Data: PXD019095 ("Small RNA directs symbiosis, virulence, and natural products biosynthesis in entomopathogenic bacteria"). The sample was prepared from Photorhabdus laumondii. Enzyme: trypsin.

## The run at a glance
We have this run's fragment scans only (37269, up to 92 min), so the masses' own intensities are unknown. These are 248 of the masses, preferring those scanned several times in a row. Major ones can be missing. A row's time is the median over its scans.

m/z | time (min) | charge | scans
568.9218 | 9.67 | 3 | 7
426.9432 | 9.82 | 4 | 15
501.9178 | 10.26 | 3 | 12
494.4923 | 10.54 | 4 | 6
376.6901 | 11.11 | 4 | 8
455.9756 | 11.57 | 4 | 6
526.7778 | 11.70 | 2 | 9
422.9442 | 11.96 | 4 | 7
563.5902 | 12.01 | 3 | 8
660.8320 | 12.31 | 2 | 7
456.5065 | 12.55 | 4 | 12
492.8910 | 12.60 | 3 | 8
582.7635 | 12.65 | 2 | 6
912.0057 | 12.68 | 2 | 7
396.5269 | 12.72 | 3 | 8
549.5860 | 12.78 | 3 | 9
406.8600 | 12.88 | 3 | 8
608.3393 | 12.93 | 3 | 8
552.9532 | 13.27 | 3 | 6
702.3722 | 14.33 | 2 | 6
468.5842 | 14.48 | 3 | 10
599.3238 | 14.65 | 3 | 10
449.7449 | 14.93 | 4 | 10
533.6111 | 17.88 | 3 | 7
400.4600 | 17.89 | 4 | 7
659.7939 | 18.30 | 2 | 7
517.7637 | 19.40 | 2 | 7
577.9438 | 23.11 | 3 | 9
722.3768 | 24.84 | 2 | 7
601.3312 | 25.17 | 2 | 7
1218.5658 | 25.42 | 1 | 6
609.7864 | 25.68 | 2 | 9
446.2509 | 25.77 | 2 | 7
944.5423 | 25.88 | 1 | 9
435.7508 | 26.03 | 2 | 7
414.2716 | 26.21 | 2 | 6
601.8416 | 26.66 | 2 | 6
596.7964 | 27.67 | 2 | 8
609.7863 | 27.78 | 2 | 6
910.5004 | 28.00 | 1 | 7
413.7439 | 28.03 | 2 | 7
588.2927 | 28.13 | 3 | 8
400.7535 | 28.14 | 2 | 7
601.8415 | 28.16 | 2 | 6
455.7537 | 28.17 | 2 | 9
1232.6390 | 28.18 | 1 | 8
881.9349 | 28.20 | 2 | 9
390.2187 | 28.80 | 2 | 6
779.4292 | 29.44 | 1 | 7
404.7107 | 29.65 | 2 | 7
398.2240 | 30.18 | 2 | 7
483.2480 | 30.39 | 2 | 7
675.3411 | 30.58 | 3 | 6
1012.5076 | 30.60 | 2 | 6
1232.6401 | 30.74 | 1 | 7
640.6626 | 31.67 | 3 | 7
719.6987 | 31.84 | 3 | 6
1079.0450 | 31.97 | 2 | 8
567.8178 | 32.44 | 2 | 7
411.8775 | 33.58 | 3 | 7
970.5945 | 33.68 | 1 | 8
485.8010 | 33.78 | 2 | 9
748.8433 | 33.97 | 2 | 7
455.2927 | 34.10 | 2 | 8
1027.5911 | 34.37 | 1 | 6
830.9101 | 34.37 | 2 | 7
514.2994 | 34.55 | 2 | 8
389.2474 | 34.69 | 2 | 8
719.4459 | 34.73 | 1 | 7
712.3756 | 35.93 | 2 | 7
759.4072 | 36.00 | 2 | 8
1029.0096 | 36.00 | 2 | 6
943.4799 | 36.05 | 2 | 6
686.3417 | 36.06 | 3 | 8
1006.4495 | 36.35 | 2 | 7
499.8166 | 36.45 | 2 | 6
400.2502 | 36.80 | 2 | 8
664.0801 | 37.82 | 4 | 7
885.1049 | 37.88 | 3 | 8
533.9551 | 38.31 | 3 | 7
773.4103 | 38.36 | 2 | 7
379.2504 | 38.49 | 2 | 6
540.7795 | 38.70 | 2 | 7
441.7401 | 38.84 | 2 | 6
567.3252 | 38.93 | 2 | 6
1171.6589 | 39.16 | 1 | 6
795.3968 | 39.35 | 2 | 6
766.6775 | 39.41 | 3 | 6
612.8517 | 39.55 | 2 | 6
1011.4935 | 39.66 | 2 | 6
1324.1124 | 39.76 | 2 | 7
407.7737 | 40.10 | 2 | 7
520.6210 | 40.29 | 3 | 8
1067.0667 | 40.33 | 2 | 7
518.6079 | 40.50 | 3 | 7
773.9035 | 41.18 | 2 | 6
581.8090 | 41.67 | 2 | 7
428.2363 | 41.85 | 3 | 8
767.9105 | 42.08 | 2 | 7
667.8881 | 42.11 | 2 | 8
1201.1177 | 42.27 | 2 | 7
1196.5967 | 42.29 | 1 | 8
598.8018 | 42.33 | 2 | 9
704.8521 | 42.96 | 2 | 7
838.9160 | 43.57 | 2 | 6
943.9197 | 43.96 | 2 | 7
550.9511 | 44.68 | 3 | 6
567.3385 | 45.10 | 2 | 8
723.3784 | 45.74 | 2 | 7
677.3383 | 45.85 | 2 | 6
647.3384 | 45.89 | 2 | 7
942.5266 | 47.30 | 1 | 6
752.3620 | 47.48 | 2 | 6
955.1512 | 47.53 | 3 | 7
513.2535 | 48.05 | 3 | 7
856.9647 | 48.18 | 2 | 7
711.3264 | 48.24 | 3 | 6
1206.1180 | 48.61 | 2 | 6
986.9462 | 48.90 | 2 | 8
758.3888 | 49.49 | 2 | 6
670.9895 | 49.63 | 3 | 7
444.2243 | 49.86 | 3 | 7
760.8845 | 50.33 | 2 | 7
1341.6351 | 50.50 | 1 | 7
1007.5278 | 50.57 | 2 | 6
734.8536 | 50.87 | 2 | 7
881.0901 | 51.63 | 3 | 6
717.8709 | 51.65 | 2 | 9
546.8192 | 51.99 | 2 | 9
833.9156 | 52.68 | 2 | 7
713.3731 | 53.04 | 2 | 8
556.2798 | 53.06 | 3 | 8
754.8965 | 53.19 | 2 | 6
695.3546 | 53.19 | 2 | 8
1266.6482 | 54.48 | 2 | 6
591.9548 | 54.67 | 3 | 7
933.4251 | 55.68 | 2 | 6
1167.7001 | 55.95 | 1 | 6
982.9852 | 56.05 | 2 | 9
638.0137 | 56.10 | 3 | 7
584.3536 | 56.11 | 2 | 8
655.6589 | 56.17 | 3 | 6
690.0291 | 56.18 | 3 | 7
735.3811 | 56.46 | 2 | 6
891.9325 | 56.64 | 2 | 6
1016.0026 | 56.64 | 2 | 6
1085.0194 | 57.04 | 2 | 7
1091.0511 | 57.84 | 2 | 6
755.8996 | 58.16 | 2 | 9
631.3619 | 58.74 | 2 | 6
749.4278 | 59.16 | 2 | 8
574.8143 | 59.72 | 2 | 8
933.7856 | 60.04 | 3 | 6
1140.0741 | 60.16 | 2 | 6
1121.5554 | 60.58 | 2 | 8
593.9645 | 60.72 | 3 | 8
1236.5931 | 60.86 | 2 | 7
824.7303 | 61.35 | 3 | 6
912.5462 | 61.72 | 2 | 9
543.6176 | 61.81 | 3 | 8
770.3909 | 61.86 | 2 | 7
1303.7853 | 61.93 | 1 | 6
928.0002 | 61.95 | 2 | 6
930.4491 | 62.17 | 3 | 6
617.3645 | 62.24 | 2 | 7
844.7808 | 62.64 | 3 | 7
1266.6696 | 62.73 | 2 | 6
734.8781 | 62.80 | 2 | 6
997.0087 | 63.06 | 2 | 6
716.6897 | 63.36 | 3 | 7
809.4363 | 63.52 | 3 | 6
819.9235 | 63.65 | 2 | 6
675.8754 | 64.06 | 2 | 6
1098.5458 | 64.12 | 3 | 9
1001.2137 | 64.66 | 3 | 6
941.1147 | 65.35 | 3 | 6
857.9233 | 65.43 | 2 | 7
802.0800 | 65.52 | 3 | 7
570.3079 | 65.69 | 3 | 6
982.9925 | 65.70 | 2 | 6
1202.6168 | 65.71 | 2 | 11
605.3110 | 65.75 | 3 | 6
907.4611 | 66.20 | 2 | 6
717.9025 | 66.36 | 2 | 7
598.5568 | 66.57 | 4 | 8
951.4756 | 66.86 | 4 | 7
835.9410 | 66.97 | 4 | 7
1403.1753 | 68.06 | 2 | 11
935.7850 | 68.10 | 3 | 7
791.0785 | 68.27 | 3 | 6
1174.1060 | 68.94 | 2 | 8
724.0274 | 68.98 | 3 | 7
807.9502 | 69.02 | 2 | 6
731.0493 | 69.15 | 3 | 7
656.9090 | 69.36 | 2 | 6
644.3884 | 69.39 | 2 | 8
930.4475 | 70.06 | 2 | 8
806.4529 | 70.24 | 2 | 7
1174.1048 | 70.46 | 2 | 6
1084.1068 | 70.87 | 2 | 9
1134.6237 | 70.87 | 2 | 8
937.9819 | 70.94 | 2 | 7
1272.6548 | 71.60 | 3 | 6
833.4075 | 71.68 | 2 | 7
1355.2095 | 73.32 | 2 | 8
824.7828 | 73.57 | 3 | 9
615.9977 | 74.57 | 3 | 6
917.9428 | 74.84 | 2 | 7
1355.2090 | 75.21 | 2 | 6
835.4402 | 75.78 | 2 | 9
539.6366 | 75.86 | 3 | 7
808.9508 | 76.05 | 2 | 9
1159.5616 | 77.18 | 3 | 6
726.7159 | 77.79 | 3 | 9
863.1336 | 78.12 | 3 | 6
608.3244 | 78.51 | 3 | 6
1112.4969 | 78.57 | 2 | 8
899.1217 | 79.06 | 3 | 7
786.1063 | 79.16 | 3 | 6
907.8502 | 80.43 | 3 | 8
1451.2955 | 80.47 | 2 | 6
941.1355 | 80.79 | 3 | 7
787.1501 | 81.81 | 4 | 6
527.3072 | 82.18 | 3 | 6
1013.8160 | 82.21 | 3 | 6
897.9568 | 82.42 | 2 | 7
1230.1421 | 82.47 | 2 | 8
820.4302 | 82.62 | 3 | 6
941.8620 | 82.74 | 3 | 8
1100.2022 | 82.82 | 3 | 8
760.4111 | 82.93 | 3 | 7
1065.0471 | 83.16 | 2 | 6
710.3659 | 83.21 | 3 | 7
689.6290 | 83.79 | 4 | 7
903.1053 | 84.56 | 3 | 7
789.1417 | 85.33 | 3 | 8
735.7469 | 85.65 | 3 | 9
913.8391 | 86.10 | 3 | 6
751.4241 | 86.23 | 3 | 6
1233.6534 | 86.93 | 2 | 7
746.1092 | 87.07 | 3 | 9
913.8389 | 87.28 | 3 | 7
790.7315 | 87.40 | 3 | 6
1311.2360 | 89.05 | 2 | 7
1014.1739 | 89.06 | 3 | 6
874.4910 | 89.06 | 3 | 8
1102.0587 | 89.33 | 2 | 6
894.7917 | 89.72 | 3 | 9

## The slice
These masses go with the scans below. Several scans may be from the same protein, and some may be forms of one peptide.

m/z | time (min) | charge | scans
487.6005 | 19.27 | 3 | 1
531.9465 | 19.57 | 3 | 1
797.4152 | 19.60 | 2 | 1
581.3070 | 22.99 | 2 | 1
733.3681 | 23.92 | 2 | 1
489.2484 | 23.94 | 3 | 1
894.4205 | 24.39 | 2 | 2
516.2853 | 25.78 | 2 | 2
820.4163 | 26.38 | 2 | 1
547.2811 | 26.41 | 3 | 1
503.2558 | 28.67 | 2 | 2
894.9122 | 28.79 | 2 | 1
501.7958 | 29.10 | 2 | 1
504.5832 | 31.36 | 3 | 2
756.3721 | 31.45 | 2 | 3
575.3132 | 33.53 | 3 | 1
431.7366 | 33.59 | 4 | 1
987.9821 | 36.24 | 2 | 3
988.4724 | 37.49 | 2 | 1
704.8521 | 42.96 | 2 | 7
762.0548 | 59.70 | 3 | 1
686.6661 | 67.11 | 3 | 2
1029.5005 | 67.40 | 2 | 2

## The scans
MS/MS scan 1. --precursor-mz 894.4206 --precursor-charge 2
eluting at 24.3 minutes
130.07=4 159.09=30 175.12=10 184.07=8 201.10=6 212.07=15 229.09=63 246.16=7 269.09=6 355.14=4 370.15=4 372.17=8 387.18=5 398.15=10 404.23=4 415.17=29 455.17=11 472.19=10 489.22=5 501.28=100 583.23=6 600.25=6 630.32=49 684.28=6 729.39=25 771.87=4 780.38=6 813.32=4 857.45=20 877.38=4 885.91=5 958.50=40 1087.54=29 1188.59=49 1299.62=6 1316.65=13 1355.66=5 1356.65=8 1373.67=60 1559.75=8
Putative peptide: NNWGQTETQVEPSAAR
Estimated probability: 0.99
Protein: ATP-dependent protease ATPase subunit HslU (hslU, Q7MYC1)
Peak annotations: 175.12: y1; 246.16: y2; 404.23: y4; 501.28: y5; 630.32: y6; 729.39: y7; 857.45: y8; 958.50: y9; 1087.54: y10; 1188.59: y11; 1316.65: y12; 1373.67: y13; 1559.75: y14; 780.38: y14^2; 229.09: b2; 415.17: b3; 472.19: b4; 600.25: b5; 1299.62: y12-NH3; 1355.66: y13-H2O; 1356.65: y13-NH3; 771.87: y14-NH3^2; 212.07: b2-NH3; 398.15: b3-NH3; 455.17: b4-NH3; 583.23: b5-NH3; 684.28: b6-NH3; 813.32: b7-NH3; 201.10: a2; 387.18: a3; 885.91: parent-NH3^2; 372.17: internal WGQ; 159.09: imm. W

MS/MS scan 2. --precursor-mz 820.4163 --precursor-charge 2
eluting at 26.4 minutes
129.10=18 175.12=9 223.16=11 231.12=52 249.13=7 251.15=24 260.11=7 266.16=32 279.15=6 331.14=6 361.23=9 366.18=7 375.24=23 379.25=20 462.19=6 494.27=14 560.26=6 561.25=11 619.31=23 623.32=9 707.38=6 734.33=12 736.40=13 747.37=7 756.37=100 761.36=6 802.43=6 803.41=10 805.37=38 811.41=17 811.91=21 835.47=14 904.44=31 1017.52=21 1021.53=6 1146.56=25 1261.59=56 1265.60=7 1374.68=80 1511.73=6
Putative peptide: KHLDELVADEDLSR
Estimated probability: 0.99
Protein: ATP-dependent protease ATPase subunit HslU (hslU, Q7MYC1)
Peak annotations: 175.12: y1; 375.24: y3; 619.31: y5; 734.33: y6; 805.37: y7; 904.44: y8; 1017.52: y9; 1146.56: y10; 1261.59: y11; 1374.68: y12; 1511.73: y13; 756.37: y13^2; 266.16: b2; 379.25: b3; 494.27: b4; 623.32: b5; 736.40: b6; 835.47: b7; 1021.53: b9; 1265.60: b11; 747.37: y13-H2O^2; 249.13: b2-NH3; 361.23: b3-H2O; 811.41: parent-H2O^2; 811.91: parent-NH3^2; 223.16: internal HL-CO; 251.15: internal HL; 366.18: internal HLD

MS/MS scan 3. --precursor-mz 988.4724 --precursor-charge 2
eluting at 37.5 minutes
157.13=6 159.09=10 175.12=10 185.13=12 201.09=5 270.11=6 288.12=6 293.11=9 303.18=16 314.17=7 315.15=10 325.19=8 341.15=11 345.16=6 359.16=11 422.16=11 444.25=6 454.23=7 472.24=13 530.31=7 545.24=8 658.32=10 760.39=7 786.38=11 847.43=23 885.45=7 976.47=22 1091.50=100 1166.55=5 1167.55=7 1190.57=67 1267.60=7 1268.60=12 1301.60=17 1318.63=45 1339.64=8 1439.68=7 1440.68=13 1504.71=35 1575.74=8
Putative peptide: IAESAWQVN[Deamidated]ESTENIGAR
Estimated probability: 0.99
Protein: ATP-dependent protease ATPase subunit HslU (hslU, Q7MYC1)
Peak annotations: 175.12: y1; 303.18: y3; 530.31: y5; 760.39: y7; 847.43: y8; 976.47: y9; 1091.50: y10; 1190.57: y11; 1318.63: y12; 1504.71: y13; 1575.74: y14; 185.13: b2; 314.17: b3; 472.24: b5; 658.32: b6; 786.38: b7; 885.45: b8; 1301.60: y12-NH3; 454.23: b5-H2O; 157.13: a2; 444.25: a5; 201.09: internal AE; 270.11: internal AES-H2O; 288.12: internal AES; 315.15: internal WQ; 345.16: internal SAW; 359.16: internal AESA; 159.09: imm. W

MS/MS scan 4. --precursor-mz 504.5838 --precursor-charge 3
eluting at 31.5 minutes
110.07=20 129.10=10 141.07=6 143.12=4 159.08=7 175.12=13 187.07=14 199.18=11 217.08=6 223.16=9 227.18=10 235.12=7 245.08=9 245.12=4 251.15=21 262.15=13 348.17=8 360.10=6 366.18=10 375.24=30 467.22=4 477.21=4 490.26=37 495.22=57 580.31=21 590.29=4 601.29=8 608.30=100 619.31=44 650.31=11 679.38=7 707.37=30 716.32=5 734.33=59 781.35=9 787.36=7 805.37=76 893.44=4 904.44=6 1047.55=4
Relative to scan 2, the neutral mass is about 128.09 Da lighter. Recurring here: that scan's y1, y3, y5, y6, y7 and y8. Moved by the same mass: that scan's b3 to 251.15 (b2 here), b4 to 366.18 (b3 here), b5 to 495.22 (b4 here), b6 to 608.30 (b5 here), b7 to 707.37 (b6 here).
Putative peptide: HLDELVADEDLSR
Estimated probability: 0.99
Protein: ATP-dependent protease ATPase subunit HslU (hslU, Q7MYC1)
Peak annotations: 175.12: y1; 262.15: y2; 375.24: y3; 490.26: y4; 619.31: y5; 734.33: y6; 805.37: y7; 904.44: y8; 251.15: b2; 366.18: b3; 495.22: b4; 608.30: b5; 707.37: b6; 893.44: b8; 245.12: y2-NH3; 601.29: y5-H2O; 716.32: y6-H2O; 787.36: y7-H2O; 348.17: b3-H2O; 477.21: b4-H2O; 590.29: b5-H2O; 223.16: a2; 467.22: a4; 580.31: a5; 679.38: a6; 159.08: internal AD-CO; 187.07: internal AD; 217.08: internal DE-CO; 245.08: internal DE; 360.10: internal DED; 110.07: imm. H

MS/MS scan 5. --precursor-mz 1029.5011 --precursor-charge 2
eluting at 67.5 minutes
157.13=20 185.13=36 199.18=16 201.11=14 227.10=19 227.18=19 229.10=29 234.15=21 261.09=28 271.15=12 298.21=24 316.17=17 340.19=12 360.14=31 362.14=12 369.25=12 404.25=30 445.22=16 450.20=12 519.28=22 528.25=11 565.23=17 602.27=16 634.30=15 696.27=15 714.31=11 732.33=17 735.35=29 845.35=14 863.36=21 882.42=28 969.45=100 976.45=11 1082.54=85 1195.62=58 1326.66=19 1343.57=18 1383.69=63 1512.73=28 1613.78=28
Putative peptide: ALMETEGMIISFTDDGISK
Estimated probability: 0.90
Protein: ATP-dependent protease ATPase subunit HslU (hslU, Q7MYC1)
Peak annotations: 234.15: y2; 404.25: y4; 519.28: y5; 634.30: y6; 735.35: y7; 882.42: y8; 969.45: y9; 1082.54: y10; 1195.62: y11; 1326.66: y12; 1383.69: y13; 1512.73: y14; 1613.78: y15; 185.13: b2; 316.17: b3; 445.22: b4; 732.33: b7; 863.36: b8; 976.45: b9; 528.25: b5-H2O; 714.31: b7-H2O; 845.35: b8-H2O; 157.13: a2; 199.18: internal II-CO; 227.18: internal II; 261.09: internal ME; 360.14: internal ETE; 362.14: internal MET

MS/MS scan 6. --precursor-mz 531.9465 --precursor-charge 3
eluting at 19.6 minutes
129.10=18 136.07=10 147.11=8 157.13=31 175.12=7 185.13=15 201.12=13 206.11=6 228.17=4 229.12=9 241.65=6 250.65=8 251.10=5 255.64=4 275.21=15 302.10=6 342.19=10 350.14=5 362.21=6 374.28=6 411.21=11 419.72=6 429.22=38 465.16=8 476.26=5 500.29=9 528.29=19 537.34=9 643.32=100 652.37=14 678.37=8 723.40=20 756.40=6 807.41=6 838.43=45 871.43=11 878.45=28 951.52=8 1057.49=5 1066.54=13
Putative peptide: RGQSVDIDADYVKK
Estimated probability: 0.99
Protein: ATP-dependent protease ATPase subunit HslU (hslU, Q7MYC1)
Peak annotations: 147.11: y1; 275.21: y2; 374.28: y3; 537.34: y4; 652.37: y5; 723.40: y6; 362.21: y6^2; 838.43: y7; 419.72: y7^2; 951.52: y8; 476.26: y8^2; 1066.54: y9; 342.19: b3; 429.22: b4; 528.29: b5; 643.32: b6; 756.40: b7; 871.43: b8; 1057.49: b10; 129.10: y1-H2O; 411.21: b4-H2O; 206.11: b4-H2O^2; 255.64: b5-H2O^2; 500.29: a5; 201.12: internal DI-CO; 228.17: internal VK; 229.12: internal DI; 302.10: internal DAD; 350.14: internal ADY; 465.16: internal DADY; 136.07: imm. Y

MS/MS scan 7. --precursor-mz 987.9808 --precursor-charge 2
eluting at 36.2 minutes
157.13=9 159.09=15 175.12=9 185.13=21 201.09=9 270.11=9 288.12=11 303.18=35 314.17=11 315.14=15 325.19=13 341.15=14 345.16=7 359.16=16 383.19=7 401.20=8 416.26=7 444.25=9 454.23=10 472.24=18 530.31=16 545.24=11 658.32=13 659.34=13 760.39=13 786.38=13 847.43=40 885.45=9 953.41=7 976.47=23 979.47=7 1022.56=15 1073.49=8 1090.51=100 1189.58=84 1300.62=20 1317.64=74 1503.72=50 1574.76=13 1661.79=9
Compared with scan 3, the neutral mass is about 0.98 Da lighter. Recurring here: that scan's b7, b8, y1, y3, y5, y7, y8 and y9. Moved by the same mass: that scan's y10 to 1090.51, y11 to 1189.58, y12 to 1317.64, y13 to 1503.72, y14 to 1574.76.
Putative peptide: IAESAWQVNESTENIGAR
Estimated probability: 0.99
Protein: ATP-dependent protease ATPase subunit HslU (hslU, Q7MYC1)
Peak annotations: 175.12: y1; 303.18: y3; 416.26: y4; 530.31: y5; 760.39: y7; 847.43: y8; 976.47: y9; 1090.51: y10; 1189.58: y11; 1317.64: y12; 1503.72: y13; 1574.76: y14; 1661.79: y15; 185.13: b2; 314.17: b3; 401.20: b4; 472.24: b5; 658.32: b6; 786.38: b7; 885.45: b8; 1073.49: y10-NH3; 1300.62: y12-NH3; 383.19: b4-H2O; 454.23: b5-H2O; 157.13: a2; 444.25: a5; 979.47: parent-NH3^2; 201.09: internal AE; 270.11: internal AES-H2O; 288.12: internal AES; 315.14: internal WQ; 345.16: internal SAW; 359.16: internal AESA; 159.09: imm. W

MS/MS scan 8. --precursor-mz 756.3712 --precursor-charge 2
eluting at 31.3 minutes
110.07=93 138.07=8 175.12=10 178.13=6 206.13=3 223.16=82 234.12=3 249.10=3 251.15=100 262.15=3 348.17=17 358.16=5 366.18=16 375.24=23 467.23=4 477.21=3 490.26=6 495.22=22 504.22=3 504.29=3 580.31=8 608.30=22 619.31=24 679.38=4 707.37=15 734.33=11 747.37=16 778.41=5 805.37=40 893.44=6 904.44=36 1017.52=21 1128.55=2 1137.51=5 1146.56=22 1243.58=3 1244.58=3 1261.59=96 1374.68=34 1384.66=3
The same neutral mass as scan 4, in a different charge state and at about the same time. The peaks in common include scan 4's y1, y2, y3, y4, y5, y6, y7 and y8.
Putative peptide: HLDELVADEDLSR
Estimated probability: 0.99
Protein: ATP-dependent protease ATPase subunit HslU (hslU, Q7MYC1)
Peak annotations: 175.12: y1; 262.15: y2; 375.24: y3; 490.26: y4; 619.31: y5; 734.33: y6; 805.37: y7; 904.44: y8; 1017.52: y9; 1146.56: y10; 1261.59: y11; 1374.68: y12; 251.15: b2; 366.18: b3; 495.22: b4; 608.30: b5; 707.37: b6; 778.41: b7; 893.44: b8; 1137.51: b10; 1128.55: y10-H2O; 1243.58: y11-H2O; 1244.58: y11-NH3; 348.17: b3-H2O; 477.21: b4-H2O; 223.16: a2; 467.23: a4; 580.31: a5; 679.38: a6; 747.37: parent-H2O^2; 358.16: internal LDE; 110.07: imm. H

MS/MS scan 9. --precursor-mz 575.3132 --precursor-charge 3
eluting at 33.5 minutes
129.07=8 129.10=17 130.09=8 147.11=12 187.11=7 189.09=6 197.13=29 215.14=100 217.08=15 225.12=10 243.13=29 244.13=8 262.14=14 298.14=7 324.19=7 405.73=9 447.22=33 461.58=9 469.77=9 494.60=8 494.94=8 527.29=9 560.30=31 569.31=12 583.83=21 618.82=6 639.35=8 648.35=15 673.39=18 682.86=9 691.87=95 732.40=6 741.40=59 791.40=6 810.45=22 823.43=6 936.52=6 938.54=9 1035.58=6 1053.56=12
Putative peptide: EIVSELDKHIIGQDK
Estimated probability: 0.99
Protein: ATP-dependent protease ATPase subunit HslU (hslU, Q7MYC1)
Peak annotations: 147.11: y1; 262.14: y2; 447.22: y4; 560.30: y5; 673.39: y6; 810.45: y7; 405.73: y7^2; 938.54: y8; 469.77: y8^2; 1053.56: y9; 527.29: y9^2; 583.83: y10^2; 648.35: y11^2; 691.87: y12^2; 461.58: y12^3; 741.40: y13^2; 494.60: y13^3; 243.13: b2; 129.10: y1-H2O; 130.09: y1-NH3; 244.13: y2-H2O; 682.86: y12-H2O^2; 732.40: y13-H2O^2; 225.12: b2-H2O; 324.19: b3-H2O; 215.14: a2; 569.31: parent-H2O^3; 187.11: internal VS; 189.09: internal SE-CO; 217.08: internal SE; 494.94: y13^3+i

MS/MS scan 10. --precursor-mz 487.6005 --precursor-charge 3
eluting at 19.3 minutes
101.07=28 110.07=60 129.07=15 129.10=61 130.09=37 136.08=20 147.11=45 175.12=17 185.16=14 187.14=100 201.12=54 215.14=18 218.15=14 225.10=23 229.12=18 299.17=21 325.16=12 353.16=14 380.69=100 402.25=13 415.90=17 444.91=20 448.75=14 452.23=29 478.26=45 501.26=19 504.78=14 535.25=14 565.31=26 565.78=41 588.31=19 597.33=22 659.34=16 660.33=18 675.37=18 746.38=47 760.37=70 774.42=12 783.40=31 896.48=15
Putative peptide: GASHVIIGEHEIAK
Estimated probability: 0.99
Protein: Kef family K(+) transporter (GPY51_11265, A0A6L9JMR0)
Peak annotations: 147.11: y1; 218.15: y2; 597.33: y5; 299.17: y5^2; 783.40: y7; 896.48: y8; 448.75: y8^2; 415.90: y11^3; 444.91: y12^3; 129.07: b2; 353.16: b4; 452.23: b5; 565.31: b6; 501.26: b10^2; 565.78: b11^2; 129.10: y1-H2O; 130.09: y1-NH3; 201.12: y2-NH3; 101.07: a2; 325.16: a4; 225.10: internal SH; 110.07: imm. H

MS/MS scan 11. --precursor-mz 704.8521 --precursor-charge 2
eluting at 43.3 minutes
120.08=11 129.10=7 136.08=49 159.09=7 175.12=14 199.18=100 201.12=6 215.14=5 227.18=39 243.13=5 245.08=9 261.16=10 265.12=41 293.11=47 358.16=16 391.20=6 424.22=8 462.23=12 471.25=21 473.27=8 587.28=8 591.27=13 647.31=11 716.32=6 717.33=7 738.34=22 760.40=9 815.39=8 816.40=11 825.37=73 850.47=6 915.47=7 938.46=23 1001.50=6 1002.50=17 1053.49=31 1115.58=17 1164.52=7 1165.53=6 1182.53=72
Putative peptide: LIEDISFEASER
Estimated probability: 0.99
Protein: ATP-dependent protease ATPase subunit HslU (hslU, Q7MYC1)
Peak annotations: 175.12: y1; 391.20: y3; 462.23: y4; 591.27: y5; 738.34: y6; 825.37: y7; 938.46: y8; 1053.49: y9; 1182.53: y10; 227.18: b2; 471.25: b4; 1164.52: y10-H2O; 199.18: a2; 201.12: internal IS; 215.14: internal IE-CO; 243.13: internal IE; 245.08: internal ED; 358.16: internal IED; 120.08: imm. F; 1165.53: y10-H2O+i

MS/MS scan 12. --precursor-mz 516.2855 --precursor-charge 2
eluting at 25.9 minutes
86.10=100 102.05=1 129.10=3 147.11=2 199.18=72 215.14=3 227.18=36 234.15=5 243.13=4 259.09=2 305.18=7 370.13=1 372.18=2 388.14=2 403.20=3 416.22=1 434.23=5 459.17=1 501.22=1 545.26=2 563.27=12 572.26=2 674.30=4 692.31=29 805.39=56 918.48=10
Putative peptide: LLIEEEASK
Estimated probability: 0.99
Protein: ATP-dependent protease ATPase subunit HslU (hslU, Q7MYC1)
Peak annotations: 147.11: y1; 234.15: y2; 305.18: y3; 434.23: y4; 563.27: y5; 692.31: y6; 805.39: y7; 403.20: y7^2; 918.48: y8; 227.18: b2; 129.10: y1-H2O; 416.22: y4-H2O; 545.26: y5-H2O; 674.30: y6-H2O; 199.18: a2; 215.14: internal IE-CO; 243.13: internal IE; 259.09: internal EE; 370.13: internal EEE-H2O; 372.18: internal IEE; 388.14: internal EEE; 459.17: internal EEEA; 501.22: internal IEEE; 86.10: imm. L/I; 102.05: imm. E

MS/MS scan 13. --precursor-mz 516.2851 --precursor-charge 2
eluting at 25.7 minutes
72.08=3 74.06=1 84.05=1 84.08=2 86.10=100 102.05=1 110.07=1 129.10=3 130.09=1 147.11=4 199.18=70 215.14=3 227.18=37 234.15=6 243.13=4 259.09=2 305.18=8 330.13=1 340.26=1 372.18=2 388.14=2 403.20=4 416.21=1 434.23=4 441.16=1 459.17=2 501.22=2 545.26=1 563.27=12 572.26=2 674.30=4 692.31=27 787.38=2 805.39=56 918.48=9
Same precursor as scan 12 and at about the same time. The peaks in common include scan 12's y2, y3, y4, y5, y6, y7, y7^2 and y8.
Putative peptide: LLIEEEASK
Estimated probability: 0.99
Protein: ATP-dependent protease ATPase subunit HslU (hslU, Q7MYC1)
Peak annotations: 147.11: y1; 234.15: y2; 305.18: y3; 434.23: y4; 563.27: y5; 692.31: y6; 805.39: y7; 403.20: y7^2; 918.48: y8; 227.18: b2; 340.26: b3; 129.10: y1-H2O; 130.09: y1-NH3; 416.21: y4-H2O; 545.26: y5-H2O; 674.30: y6-H2O; 787.38: y7-H2O; 199.18: a2; 215.14: internal IE-CO; 243.13: internal IE; 259.09: internal EE; 330.13: internal EEA; 372.18: internal IEE; 388.14: internal EEE; 459.17: internal EEEA; 501.22: internal IEEE; 84.05: imm. E-H2O; 84.08: imm. K-NH3; 86.10: imm. L/I; 102.05: imm. E

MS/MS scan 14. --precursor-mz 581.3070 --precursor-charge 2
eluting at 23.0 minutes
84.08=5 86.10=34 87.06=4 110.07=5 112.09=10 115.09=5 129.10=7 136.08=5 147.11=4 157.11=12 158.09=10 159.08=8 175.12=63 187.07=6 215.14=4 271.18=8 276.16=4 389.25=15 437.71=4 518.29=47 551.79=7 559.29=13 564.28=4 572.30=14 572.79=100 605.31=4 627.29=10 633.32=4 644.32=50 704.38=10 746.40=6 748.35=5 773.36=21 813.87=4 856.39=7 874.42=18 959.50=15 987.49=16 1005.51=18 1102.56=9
Putative peptide: RMQLDETLR
Estimated probability: 0.99
Protein: ATP-dependent protease ATPase subunit HslU (hslU, Q7MYC1)
Peak annotations: 175.12: y1; 389.25: y3; 518.29: y4; 633.32: y5; 746.40: y6; 1005.51: y8; 644.32: b5; 773.36: b6; 874.42: b7; 437.71: b7^2; 987.49: b8; 157.11: y1-H2O; 158.09: y1-NH3; 271.18: y2-NH3; 627.29: b5-NH3; 856.39: b7-H2O; 959.50: a8; 572.30: parent-H2O^2; 572.79: parent-NH3^2; 215.14: internal TL; 86.10: imm. L/I; 112.09: imm. R-NH3

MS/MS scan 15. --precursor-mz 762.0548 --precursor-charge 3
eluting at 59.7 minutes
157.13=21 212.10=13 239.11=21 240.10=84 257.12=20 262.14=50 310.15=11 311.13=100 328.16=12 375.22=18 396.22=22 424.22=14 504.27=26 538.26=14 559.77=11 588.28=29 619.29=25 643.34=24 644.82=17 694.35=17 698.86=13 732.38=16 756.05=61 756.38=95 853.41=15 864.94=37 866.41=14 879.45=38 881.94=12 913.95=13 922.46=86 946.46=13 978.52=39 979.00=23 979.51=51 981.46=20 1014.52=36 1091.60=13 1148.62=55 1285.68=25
Putative peptide: QQAIDSVEQHGIVFIDEIDK
Estimated probability: 0.99
Protein: ATP-dependent protease ATPase subunit HslU (hslU, Q7MYC1)
Peak annotations: 262.14: y2; 375.22: y3; 504.27: y4; 619.29: y5; 310.15: y5^2; 732.38: y6; 879.45: y7; 978.52: y8; 1091.60: y9; 1148.62: y10; 1285.68: y11; 643.34: y11^2; 864.94: y15^2; 922.46: y16^2; 979.00: y17^2; 1014.52: y18^2; 257.12: b2; 328.16: b3; 698.86: y12-NH3^2; 913.95: y16-NH3^2; 239.11: b2-H2O; 240.10: b2-NH3; 311.13: b3-NH3; 424.22: b4-NH3; 538.26: b5-H2O; 853.41: b8-H2O; 981.46: b9-H2O; 559.77: b10-H2O^2; 588.28: b11-H2O^2; 644.82: b12-H2O^2; 694.35: b13-H2O^2; 881.94: b16-H2O^2; 946.46: b17-H2O^2; 756.05: parent-H2O^3; 756.38: parent-NH3^3; 979.51: y17^2+i

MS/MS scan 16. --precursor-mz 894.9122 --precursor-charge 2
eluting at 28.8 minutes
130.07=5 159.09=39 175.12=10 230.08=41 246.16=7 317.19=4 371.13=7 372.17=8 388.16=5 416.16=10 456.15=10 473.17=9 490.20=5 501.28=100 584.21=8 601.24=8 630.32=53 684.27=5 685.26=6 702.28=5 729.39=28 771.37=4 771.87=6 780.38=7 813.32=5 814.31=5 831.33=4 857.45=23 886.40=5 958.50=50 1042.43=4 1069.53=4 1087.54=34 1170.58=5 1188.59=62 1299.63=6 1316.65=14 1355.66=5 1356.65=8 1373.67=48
Against scan 1, the neutral mass is about 0.98 Da heavier. Recurring here: scan 1's y7, y8, y9, y10, y11, y12, y13 and y14^2. Moved by the same mass: that scan's b2 to 230.08, b3 to 416.16, b5 to 601.24.
Putative peptide: NN[Deamidated]WGQTETQVEPSAAR
Estimated probability: 0.55
Alternatives: N[Deamidated]NWGQTETQVEPSAAR - 0.45
The site of the modification is ambiguous.
Protein: ATP-dependent protease ATPase subunit HslU (hslU, Q7MYC1)
Peak annotations under the best match: 175.12: y1; 246.16: y2; 317.19: y3; 501.28: y5; 630.32: y6; 729.39: y7; 857.45: y8; 958.50: y9; 1087.54: y10; 1188.59: y11; 1316.65: y12; 1373.67: y13; 780.38: y14^2; 230.08: b2; 416.16: b3; 601.24: b5; 702.28: b6; 831.33: b7; 1069.53: y10-H2O; 1170.58: y11-H2O; 1299.63: y12-NH3; 1355.66: y13-H2O; 1356.65: y13-NH3; 771.37: y14-H2O^2; 771.87: y14-NH3^2; 456.15: b4-NH3; 584.21: b5-NH3; 684.27: b6-H2O; 685.26: b6-NH3; 813.32: b7-H2O; 814.31: b7-NH3; 1042.43: b9-H2O; 388.16: a3; 886.40: parent-NH3^2; 372.17: internal WGQ; 159.09: imm. W

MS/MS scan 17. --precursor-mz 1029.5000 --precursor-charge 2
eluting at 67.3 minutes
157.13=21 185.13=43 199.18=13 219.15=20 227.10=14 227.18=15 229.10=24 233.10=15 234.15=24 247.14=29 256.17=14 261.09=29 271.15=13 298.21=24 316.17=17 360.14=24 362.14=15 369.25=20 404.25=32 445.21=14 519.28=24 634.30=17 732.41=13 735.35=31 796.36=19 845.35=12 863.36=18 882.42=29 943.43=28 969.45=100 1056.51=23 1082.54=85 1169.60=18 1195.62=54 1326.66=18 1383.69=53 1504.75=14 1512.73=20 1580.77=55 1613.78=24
The same precursor as scan 5 and at about the same time. The peaks in common include scan 5's y8, y9, y10, y11, y12, y13, y14 and y15.
Putative peptide: ALMETEGMIISFTDDGISK
Estimated probability: 0.90
Protein: ATP-dependent protease ATPase subunit HslU (hslU, Q7MYC1)
Peak annotations: 234.15: y2; 404.25: y4; 519.28: y5; 634.30: y6; 735.35: y7; 882.42: y8; 969.45: y9; 1082.54: y10; 1195.62: y11; 1326.66: y12; 1383.69: y13; 1512.73: y14; 1613.78: y15; 185.13: b2; 316.17: b3; 445.21: b4; 863.36: b8; 845.35: b8-H2O; 157.13: a2; 199.18: internal II-CO; 227.18: internal II; 233.10: internal ME-CO; 261.09: internal ME; 360.14: internal ETE; 362.14: internal MET
Looks chimeric with: FVMTPENALLFANADSYR/2 at m/z 1030.00, with 247.14: b2; 796.36: y7; 943.43: y8; 1056.51: y9; 1169.60: y10; 1580.77: y14

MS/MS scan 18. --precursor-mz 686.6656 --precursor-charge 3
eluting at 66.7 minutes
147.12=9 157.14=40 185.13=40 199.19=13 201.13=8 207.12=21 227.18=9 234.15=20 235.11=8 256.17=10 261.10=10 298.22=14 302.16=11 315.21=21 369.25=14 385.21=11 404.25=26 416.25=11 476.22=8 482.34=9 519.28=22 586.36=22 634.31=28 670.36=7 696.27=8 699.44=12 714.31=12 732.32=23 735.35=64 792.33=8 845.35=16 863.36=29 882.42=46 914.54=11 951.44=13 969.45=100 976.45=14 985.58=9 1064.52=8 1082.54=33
The same neutral mass as scan 17, at another charge. Shared peaks include scan 17's b8, y4, y5, y6, y7, y8, y9 and y10.
Putative peptide: ALMETEGMIISFTDDGISK
Estimated probability: 0.99
Protein: ATP-dependent protease ATPase subunit HslU (hslU, Q7MYC1)
Peak annotations: 404.25: y4; 519.28: y5; 634.31: y6; 735.35: y7; 882.42: y8; 969.45: y9; 1082.54: y10; 732.32: b7; 863.36: b8; 976.45: b9; 951.44: y9-H2O; 476.22: y9-H2O^2; 1064.52: y10-H2O; 714.31: b7-H2O; 845.35: b8-H2O; 302.16: internal GMI
Looks chimeric with: IALAIINTTYASQIGLTPAK/3 at m/z 687.07, with 369.25: b4; 416.25: y4; 482.34: b5; 586.36: y6; 699.44: y7; 914.54: y9; 985.58: y10

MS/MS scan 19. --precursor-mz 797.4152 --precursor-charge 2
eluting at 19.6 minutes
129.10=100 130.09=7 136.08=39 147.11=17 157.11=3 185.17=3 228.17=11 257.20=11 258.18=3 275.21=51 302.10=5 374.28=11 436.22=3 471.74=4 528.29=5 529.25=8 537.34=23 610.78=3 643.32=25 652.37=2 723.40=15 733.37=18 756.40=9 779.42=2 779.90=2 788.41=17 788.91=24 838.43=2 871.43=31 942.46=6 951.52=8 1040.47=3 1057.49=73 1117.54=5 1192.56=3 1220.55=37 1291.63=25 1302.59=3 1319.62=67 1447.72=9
Same neutral mass as scan 6, at another charge and at about the same time. Shared peaks include that scan's y1, y2, y3, y4, y5, y6, y7 and y8.
Putative peptide: RGQSVDIDADYVKK
Estimated probability: 0.99
Protein: ATP-dependent protease ATPase subunit HslU (hslU, Q7MYC1)
Peak annotations: 147.11: y1; 275.21: y2; 374.28: y3; 537.34: y4; 652.37: y5; 723.40: y6; 838.43: y7; 951.52: y8; 528.29: b5; 643.32: b6; 756.40: b7; 871.43: b8; 436.22: b8^2; 942.46: b9; 471.74: b9^2; 1057.49: b10; 529.25: b10^2; 1220.55: b11; 610.78: b11^2; 1319.62: b12; 1447.72: b13; 129.10: y1-H2O; 130.09: y1-NH3; 257.20: y2-H2O; 258.18: y2-NH3; 1040.47: b10-NH3; 1302.59: b12-NH3; 1192.56: a11; 1291.63: a12; 788.41: parent-H2O^2; 788.91: parent-NH3^2; 228.17: internal VK; 302.10: internal DAD; 136.08: imm. Y

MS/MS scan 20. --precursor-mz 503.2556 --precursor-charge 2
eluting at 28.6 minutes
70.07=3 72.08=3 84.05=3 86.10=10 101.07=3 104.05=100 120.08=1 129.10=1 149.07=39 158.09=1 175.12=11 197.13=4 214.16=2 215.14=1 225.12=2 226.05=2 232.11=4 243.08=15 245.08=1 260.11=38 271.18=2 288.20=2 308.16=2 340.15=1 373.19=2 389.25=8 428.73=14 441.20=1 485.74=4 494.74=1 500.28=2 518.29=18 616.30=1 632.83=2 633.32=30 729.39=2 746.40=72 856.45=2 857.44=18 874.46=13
Relative to scan 14, this peptide measures about 156.10 Da lighter. Recurring here: scan 14's y1, y3, y4, y5 and y6.
Putative peptide: MQLDETLR
Estimated probability: 0.99
Protein: ATP-dependent protease ATPase subunit HslU (hslU, Q7MYC1)
Peak annotations: 175.12: y1; 288.20: y2; 389.25: y3; 518.29: y4; 633.32: y5; 746.40: y6; 874.46: y7; 260.11: b2; 373.19: b3; 158.09: y1-NH3; 271.18: y2-NH3; 500.28: y4-H2O; 616.30: y5-NH3; 308.16: y5-H2O^2; 856.45: y7-H2O; 857.44: y7-NH3; 428.73: y7-H2O^2; 243.08: b2-NH3; 232.11: a2; 494.74: parent-NH3^2; 197.13: internal TL-H2O; 215.14: internal TL; 245.08: internal DE; 84.05: imm. E-H2O; 86.10: imm. L/I; 101.07: imm. Q; 104.05: imm. M

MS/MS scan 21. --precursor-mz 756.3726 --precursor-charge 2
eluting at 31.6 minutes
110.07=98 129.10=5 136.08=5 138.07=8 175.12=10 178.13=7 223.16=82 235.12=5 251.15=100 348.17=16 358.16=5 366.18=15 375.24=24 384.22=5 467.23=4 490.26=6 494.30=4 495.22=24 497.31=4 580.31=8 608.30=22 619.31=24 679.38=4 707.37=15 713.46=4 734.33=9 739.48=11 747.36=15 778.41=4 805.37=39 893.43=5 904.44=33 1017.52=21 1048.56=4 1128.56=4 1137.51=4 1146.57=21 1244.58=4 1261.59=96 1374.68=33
Same neutral mass as scan 4, at another charge and at about the same time. The peaks in common include scan 4's b8, y1, y3, y4, y5, y6, y7 and y8.
Putative peptide: HLDELVADEDLSR
Estimated probability: 0.99
Protein: ATP-dependent protease ATPase subunit HslU (hslU, Q7MYC1)
Peak annotations: 175.12: y1; 375.24: y3; 490.26: y4; 619.31: y5; 734.33: y6; 805.37: y7; 904.44: y8; 1017.52: y9; 1146.57: y10; 1261.59: y11; 1374.68: y12; 251.15: b2; 366.18: b3; 495.22: b4; 608.30: b5; 707.37: b6; 778.41: b7; 893.43: b8; 1137.51: b10; 1128.56: y10-H2O; 348.17: b3-H2O; 223.16: a2; 467.23: a4; 580.31: a5; 679.38: a6; 747.36: parent-H2O^2; 358.16: internal LDE; 110.07: imm. H

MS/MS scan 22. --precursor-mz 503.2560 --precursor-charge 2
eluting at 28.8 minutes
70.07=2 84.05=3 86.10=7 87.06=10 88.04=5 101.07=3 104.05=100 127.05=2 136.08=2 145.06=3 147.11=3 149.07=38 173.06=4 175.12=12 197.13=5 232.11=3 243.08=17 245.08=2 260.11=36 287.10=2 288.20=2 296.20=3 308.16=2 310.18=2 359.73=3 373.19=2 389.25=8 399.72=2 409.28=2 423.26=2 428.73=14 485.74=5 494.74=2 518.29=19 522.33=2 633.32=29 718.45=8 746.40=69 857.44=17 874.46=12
Same precursor as scan 20 and at about the same time. Recurring here: that scan's b3, y1, y2, y3, y4, y5, y6 and y7.
Putative peptide: MQLDETLR
Estimated probability: 0.99
Protein: ATP-dependent protease ATPase subunit HslU (hslU, Q7MYC1)
Peak annotations: 175.12: y1; 288.20: y2; 389.25: y3; 518.29: y4; 633.32: y5; 746.40: y6; 874.46: y7; 260.11: b2; 373.19: b3; 308.16: y5-H2O^2; 857.44: y7-NH3; 428.73: y7-H2O^2; 243.08: b2-NH3; 232.11: a2; 494.74: parent-NH3^2; 245.08: internal DE; 84.05: imm. E-H2O; 86.10: imm. L/I; 88.04: imm. D; 101.07: imm. Q; 104.05: imm. M
Looks chimeric with: DGNPVVLYK/2 at m/z 502.77, with 147.11: y1; 173.06: b2; 287.10: b3; 310.18: y2; 423.26: y3; 522.33: y4; 718.45: y6

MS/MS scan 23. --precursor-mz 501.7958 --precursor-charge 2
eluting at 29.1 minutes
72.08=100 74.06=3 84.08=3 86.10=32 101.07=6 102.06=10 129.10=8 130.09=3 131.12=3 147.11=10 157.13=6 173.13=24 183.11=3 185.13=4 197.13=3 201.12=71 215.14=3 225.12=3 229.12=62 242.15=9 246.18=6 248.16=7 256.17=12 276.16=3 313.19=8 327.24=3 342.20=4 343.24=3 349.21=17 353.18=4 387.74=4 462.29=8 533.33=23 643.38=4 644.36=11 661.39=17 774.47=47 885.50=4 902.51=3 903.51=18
Putative peptide: VELQALTTK
Estimated probability: 0.99
Protein: ATP-dependent protease ATPase subunit HslU (hslU, Q7MYC1)
Peak annotations: 147.11: y1; 248.16: y2; 349.21: y3; 462.29: y4; 533.33: y5; 661.39: y6; 774.47: y7; 387.74: y7^2; 903.51: y8; 229.12: b2; 342.20: b3; 129.10: y1-H2O; 130.09: y1-NH3; 643.38: y6-H2O; 644.36: y6-NH3; 885.50: y8-H2O; 201.12: a2; 157.13: internal AL-CO; 185.13: internal AL; 197.13: internal LT-H2O; 215.14: internal LT; 242.15: internal LQ; 313.19: internal LQA; 72.08: imm. V; 74.06: imm. T; 84.08: imm. K-NH3; 86.10: imm. L/I; 101.07: imm. Q; 102.06: imm. E

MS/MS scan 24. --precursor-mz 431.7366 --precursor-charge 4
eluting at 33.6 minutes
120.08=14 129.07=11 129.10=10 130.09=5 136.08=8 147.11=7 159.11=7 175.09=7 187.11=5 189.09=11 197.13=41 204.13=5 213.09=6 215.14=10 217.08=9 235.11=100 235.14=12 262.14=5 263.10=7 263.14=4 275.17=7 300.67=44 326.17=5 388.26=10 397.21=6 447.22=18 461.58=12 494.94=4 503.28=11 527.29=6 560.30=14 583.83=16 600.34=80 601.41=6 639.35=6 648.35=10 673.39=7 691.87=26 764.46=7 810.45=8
The same neutral mass as scan 9, in a different charge state and at about the same time. Shared peaks include scan 9's y5, y6, y7, y9^2, y10^2, y11^2, y12^2 and y12^3.
Putative peptide: EIVSELDKHIIGQDK
Estimated probability: 0.99
Protein: ATP-dependent protease ATPase subunit HslU (hslU, Q7MYC1)
Peak annotations: 147.11: y1; 262.14: y2; 447.22: y4; 560.30: y5; 673.39: y6; 810.45: y7; 527.29: y9^2; 583.83: y10^2; 648.35: y11^2; 691.87: y12^2; 461.58: y12^3; 129.10: y1-H2O; 130.09: y1-NH3; 215.14: a2
Looks chimeric with: DFPDLAGK/2 at m/z 431.72, with 204.13: y2; 263.10: b2; 275.17: y3; 388.26: y4; 503.28: y5; 600.34: y6

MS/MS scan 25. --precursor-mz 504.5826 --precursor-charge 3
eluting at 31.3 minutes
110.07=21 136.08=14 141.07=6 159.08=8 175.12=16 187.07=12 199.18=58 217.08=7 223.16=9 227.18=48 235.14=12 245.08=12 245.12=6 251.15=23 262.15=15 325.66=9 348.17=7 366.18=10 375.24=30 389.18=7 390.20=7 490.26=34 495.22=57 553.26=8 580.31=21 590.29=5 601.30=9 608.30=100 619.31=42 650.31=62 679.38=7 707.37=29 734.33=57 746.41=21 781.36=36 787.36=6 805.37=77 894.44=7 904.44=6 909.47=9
Same neutral mass as scan 8, at another charge and at about the same time. The peaks in common include scan 8's y1, y2, y3, y4, y5, y6, y7 and y8.
Putative peptide: HLDELVADEDLSR
Estimated probability: 0.99
Protein: ATP-dependent protease ATPase subunit HslU (hslU, Q7MYC1)
Peak annotations: 175.12: y1; 262.15: y2; 375.24: y3; 490.26: y4; 619.31: y5; 734.33: y6; 805.37: y7; 904.44: y8; 251.15: b2; 366.18: b3; 495.22: b4; 608.30: b5; 707.37: b6; 245.12: y2-NH3; 601.30: y5-H2O; 787.36: y7-H2O; 348.17: b3-H2O; 590.29: b5-H2O; 223.16: a2; 580.31: a5; 679.38: a6; 159.08: internal AD-CO; 187.07: internal AD; 217.08: internal DE-CO; 245.08: internal DE; 110.07: imm. H
Looks chimeric with: LLMPYQDK/2 at m/z 504.27, with 227.18: b2; 390.20: y3; 553.26: y4; 650.31: y5; 781.36: y6; 894.44: y7

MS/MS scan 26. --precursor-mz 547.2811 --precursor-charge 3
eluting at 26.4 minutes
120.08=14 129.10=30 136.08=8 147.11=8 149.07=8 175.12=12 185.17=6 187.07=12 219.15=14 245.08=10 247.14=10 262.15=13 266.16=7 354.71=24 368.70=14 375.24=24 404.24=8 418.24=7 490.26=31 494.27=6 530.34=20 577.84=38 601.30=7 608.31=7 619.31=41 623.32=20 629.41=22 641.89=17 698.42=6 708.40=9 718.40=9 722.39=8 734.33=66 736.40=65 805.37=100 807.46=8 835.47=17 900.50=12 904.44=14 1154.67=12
The same neutral mass as scan 2, at another charge and at about the same time. Shared peaks include that scan's b6, b7, y1, y3, y5, y6, y7 and y8.
Putative peptide: KHLDELVADEDLSR
Estimated probability: 0.99
Protein: ATP-dependent protease ATPase subunit HslU (hslU, Q7MYC1)
Peak annotations: 175.12: y1; 262.15: y2; 375.24: y3; 490.26: y4; 619.31: y5; 734.33: y6; 805.37: y7; 904.44: y8; 266.16: b2; 494.27: b4; 623.32: b5; 736.40: b6; 368.70: b6^2; 835.47: b7; 418.24: b7^2; 601.30: y5-H2O; 708.40: a6; 807.46: a7; 187.07: internal AD; 245.08: internal DE
Looks chimeric with: VFIKPGSGNIVINKR/3 at m/z 548.00, with 247.14: b2; 530.34: y4; 629.41: y5; 900.50: b9; 1154.67: y11

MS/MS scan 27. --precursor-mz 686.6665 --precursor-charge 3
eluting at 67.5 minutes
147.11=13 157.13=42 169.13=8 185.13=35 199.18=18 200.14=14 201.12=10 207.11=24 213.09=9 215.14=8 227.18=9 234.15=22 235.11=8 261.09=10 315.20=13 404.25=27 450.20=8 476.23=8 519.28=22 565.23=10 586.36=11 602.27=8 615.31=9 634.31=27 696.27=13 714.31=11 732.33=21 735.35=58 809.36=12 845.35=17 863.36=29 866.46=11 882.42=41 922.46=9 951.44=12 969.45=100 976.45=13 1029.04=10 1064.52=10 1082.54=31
Same precursor as scan 18. Recurring here: scan 18's b9, y4, y5, y6, y7, y8, y9 and y10.
Putative peptide: ALMETEGMIISFTDDGISK
Estimated probability: 0.99
Protein: ATP-dependent protease ATPase subunit HslU (hslU, Q7MYC1)
Peak annotations: 147.11: y1; 234.15: y2; 404.25: y4; 519.28: y5; 634.31: y6; 735.35: y7; 882.42: y8; 969.45: y9; 1082.54: y10; 185.13: b2; 732.33: b7; 863.36: b8; 976.45: b9; 951.44: y9-H2O; 476.23: y9-H2O^2; 1064.52: y10-H2O; 714.31: b7-H2O; 845.35: b8-H2O; 157.13: a2; 199.18: internal II-CO; 201.12: internal IS; 207.11: internal SF-CO; 227.18: internal II; 235.11: internal SF; 261.09: internal ME

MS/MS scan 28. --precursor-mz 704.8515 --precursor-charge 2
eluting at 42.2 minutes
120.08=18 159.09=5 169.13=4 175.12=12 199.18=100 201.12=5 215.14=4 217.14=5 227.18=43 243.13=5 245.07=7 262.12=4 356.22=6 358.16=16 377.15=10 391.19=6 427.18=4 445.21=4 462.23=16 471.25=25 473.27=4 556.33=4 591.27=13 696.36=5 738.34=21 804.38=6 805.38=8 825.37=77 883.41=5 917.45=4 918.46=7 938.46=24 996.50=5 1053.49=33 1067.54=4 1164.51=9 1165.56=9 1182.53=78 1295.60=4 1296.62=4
Same precursor as scan 11. The peaks in common include that scan's y3, y4, y5, y6, y7, y8, y9 and y10.
Putative peptide: LIEDISFEASER
Estimated probability: 0.99
Protein: ATP-dependent protease ATPase subunit HslU (hslU, Q7MYC1)
Peak annotations: 175.12: y1; 391.19: y3; 462.23: y4; 591.27: y5; 738.34: y6; 825.37: y7; 938.46: y8; 1053.49: y9; 1182.53: y10; 1295.60: y11; 227.18: b2; 356.22: b3; 471.25: b4; 445.21: y4-NH3; 1164.51: y10-H2O; 199.18: a2; 201.12: internal IS; 215.14: internal IE-CO; 243.13: internal IE; 245.07: internal ED; 358.16: internal IED; 120.08: imm. F; 1296.62: y11+i

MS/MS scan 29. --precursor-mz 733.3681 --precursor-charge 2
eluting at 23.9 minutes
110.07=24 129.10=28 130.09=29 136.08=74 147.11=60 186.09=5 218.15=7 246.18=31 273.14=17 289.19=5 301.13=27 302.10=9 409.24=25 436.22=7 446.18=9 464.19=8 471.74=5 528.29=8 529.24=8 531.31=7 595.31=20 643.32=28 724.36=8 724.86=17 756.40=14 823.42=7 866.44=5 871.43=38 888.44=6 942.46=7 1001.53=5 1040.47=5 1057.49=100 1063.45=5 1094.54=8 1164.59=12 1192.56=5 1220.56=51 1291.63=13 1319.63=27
Against scan 19, the neutral mass is about 128.09 Da lighter. The peaks in common include scan 19's b8^2, b9, b9^2, b10, b10^2, b11, b12 and y1. Shifted by that mass: scan 19's y3 to 246.18 (y2 here), y4 to 409.24 (y3 here), y6 to 595.31 (y5 here), y8 to 823.42 (y7 here).
Putative peptide: RGQSVDIDADYVK
Estimated probability: 0.99
Protein: ATP-dependent protease ATPase subunit HslU (hslU, Q7MYC1)
Peak annotations: 147.11: y1; 246.18: y2; 409.24: y3; 595.31: y5; 823.42: y7; 528.29: b5; 643.32: b6; 756.40: b7; 871.43: b8; 436.22: b8^2; 942.46: b9; 471.74: b9^2; 1057.49: b10; 529.24: b10^2; 1220.56: b11; 1319.63: b12; 129.10: y1-H2O; 130.09: y1-NH3; 1291.63: y12-H2O; 1040.47: b10-NH3; 1192.56: a11; 724.36: parent-H2O^2; 724.86: parent-NH3^2; 186.09: internal GQ; 302.10: internal DAD; 136.08: imm. Y

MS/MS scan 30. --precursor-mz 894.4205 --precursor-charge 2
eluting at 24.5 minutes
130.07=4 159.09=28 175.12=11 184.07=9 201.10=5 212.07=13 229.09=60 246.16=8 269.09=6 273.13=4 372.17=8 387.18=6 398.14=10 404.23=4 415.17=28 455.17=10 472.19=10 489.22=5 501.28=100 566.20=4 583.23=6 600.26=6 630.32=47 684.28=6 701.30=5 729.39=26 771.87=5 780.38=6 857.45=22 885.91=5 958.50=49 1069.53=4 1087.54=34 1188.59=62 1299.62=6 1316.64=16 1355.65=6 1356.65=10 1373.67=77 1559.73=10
The same precursor as scan 1 and at about the same time. The peaks in common include scan 1's y8, y9, y10, y11, y12, y13, y14 and y14^2.
Putative peptide: NNWGQTETQVEPSAAR
Estimated probability: 0.99
Protein: ATP-dependent protease ATPase subunit HslU (hslU, Q7MYC1)
Peak annotations: 175.12: y1; 246.16: y2; 404.23: y4; 501.28: y5; 630.32: y6; 729.39: y7; 857.45: y8; 958.50: y9; 1087.54: y10; 1188.59: y11; 1316.64: y12; 1373.67: y13; 1559.73: y14; 780.38: y14^2; 229.09: b2; 415.17: b3; 472.19: b4; 600.26: b5; 701.30: b6; 1069.53: y10-H2O; 1299.62: y12-NH3; 1355.65: y13-H2O; 1356.65: y13-NH3; 771.87: y14-NH3^2; 212.07: b2-NH3; 398.14: b3-NH3; 455.17: b4-NH3; 583.23: b5-NH3; 684.28: b6-NH3; 201.10: a2; 387.18: a3; 885.91: parent-NH3^2; 372.17: internal WGQ; 159.09: imm. W

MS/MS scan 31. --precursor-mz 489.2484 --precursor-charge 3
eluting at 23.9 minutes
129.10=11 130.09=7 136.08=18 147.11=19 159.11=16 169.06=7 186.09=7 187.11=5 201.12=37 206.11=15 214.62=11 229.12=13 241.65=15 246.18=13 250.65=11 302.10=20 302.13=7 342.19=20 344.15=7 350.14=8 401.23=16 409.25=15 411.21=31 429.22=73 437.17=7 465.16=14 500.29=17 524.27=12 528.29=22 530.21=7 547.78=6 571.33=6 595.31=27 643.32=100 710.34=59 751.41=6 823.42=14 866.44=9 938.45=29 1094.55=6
The same neutral mass as scan 29, in a different charge state and at about the same time. Shared peaks include that scan's b5, b6, y1, y2, y3, y5 and y7.
Putative peptide: RGQSVDIDADYVK
Estimated probability: 0.99
Protein: ATP-dependent protease ATPase subunit HslU (hslU, Q7MYC1)
Peak annotations: 147.11: y1; 246.18: y2; 409.25: y3; 524.27: y4; 595.31: y5; 710.34: y6; 823.42: y7; 938.45: y8; 342.19: b3; 429.22: b4; 528.29: b5; 643.32: b6; 129.10: y1-H2O; 130.09: y1-NH3; 411.21: b4-H2O; 206.11: b4-H2O^2; 401.23: a4; 500.29: a5; 159.11: internal SV-CO; 186.09: internal GQ; 187.11: internal SV; 201.12: internal DI-CO; 229.12: internal DI; 302.10: internal DAD; 302.13: internal SVD; 344.15: internal DID; 350.14: internal ADY; 465.16: internal DADY; 136.08: imm. Y

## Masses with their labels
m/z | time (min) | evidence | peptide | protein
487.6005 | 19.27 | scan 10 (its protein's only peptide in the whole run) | GASHVIIGEHEIAK | Kef family K(+) transporter (A0A6L9JMR0) (rests on one peptide)
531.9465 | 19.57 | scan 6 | RGQSVDIDADYVKK | hslU
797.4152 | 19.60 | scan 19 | RGQSVDIDADYVKK | hslU
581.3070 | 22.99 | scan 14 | RMQLDETLR | hslU
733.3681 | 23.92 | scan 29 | RGQSVDIDADYVK | hslU
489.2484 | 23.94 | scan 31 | RGQSVDIDADYVK | hslU
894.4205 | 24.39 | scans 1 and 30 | NNWGQTETQVEPSAAR | hslU
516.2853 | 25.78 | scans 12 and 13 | LLIEEEASK | hslU
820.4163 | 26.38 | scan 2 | KHLDELVADEDLSR | hslU
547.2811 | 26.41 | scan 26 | KHLDELVADEDLSR | hslU
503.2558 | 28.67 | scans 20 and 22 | MQLDETLR | hslU
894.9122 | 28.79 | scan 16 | NN[Deamidated]WGQTETQVEPSAAR (site uncertain) | hslU
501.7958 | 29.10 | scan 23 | VELQALTTK | hslU
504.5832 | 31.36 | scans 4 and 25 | HLDELVADEDLSR | hslU
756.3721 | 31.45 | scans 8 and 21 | HLDELVADEDLSR | hslU
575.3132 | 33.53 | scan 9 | EIVSELDKHIIGQDK | hslU
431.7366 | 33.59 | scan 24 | EIVSELDKHIIGQDK | hslU
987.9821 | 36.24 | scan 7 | IAESAWQVNESTENIGAR | hslU
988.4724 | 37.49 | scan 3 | IAESAWQVN[Deamidated]ESTENIGAR | hslU
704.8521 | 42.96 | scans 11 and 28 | LIEDISFEASER | hslU
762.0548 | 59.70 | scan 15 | QQAIDSVEQHGIVFIDEIDK | hslU
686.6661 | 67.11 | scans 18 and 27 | ALMETEGMIISFTDDGISK | hslU
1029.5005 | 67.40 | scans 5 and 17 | ALMETEGMIISFTDDGISK | hslU

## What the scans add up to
- Scans 1, 2, 3, 4, 5, 6, 7, 8, 9, 11, 12, 13, 14, 15, 16, 17, 18, 19, 20, 21, 22, 23, 24, 25, 26, 27, 28, 29, 30 and 31: 14 peptides of ATP-dependent protease ATPase subunit HslU (hslU, Q7MYC1). These scans cover residues 8-22, 37-45, 141-156, 224-232, 241-260, 330-338, 357-393 and 402-440 of its 443 residues.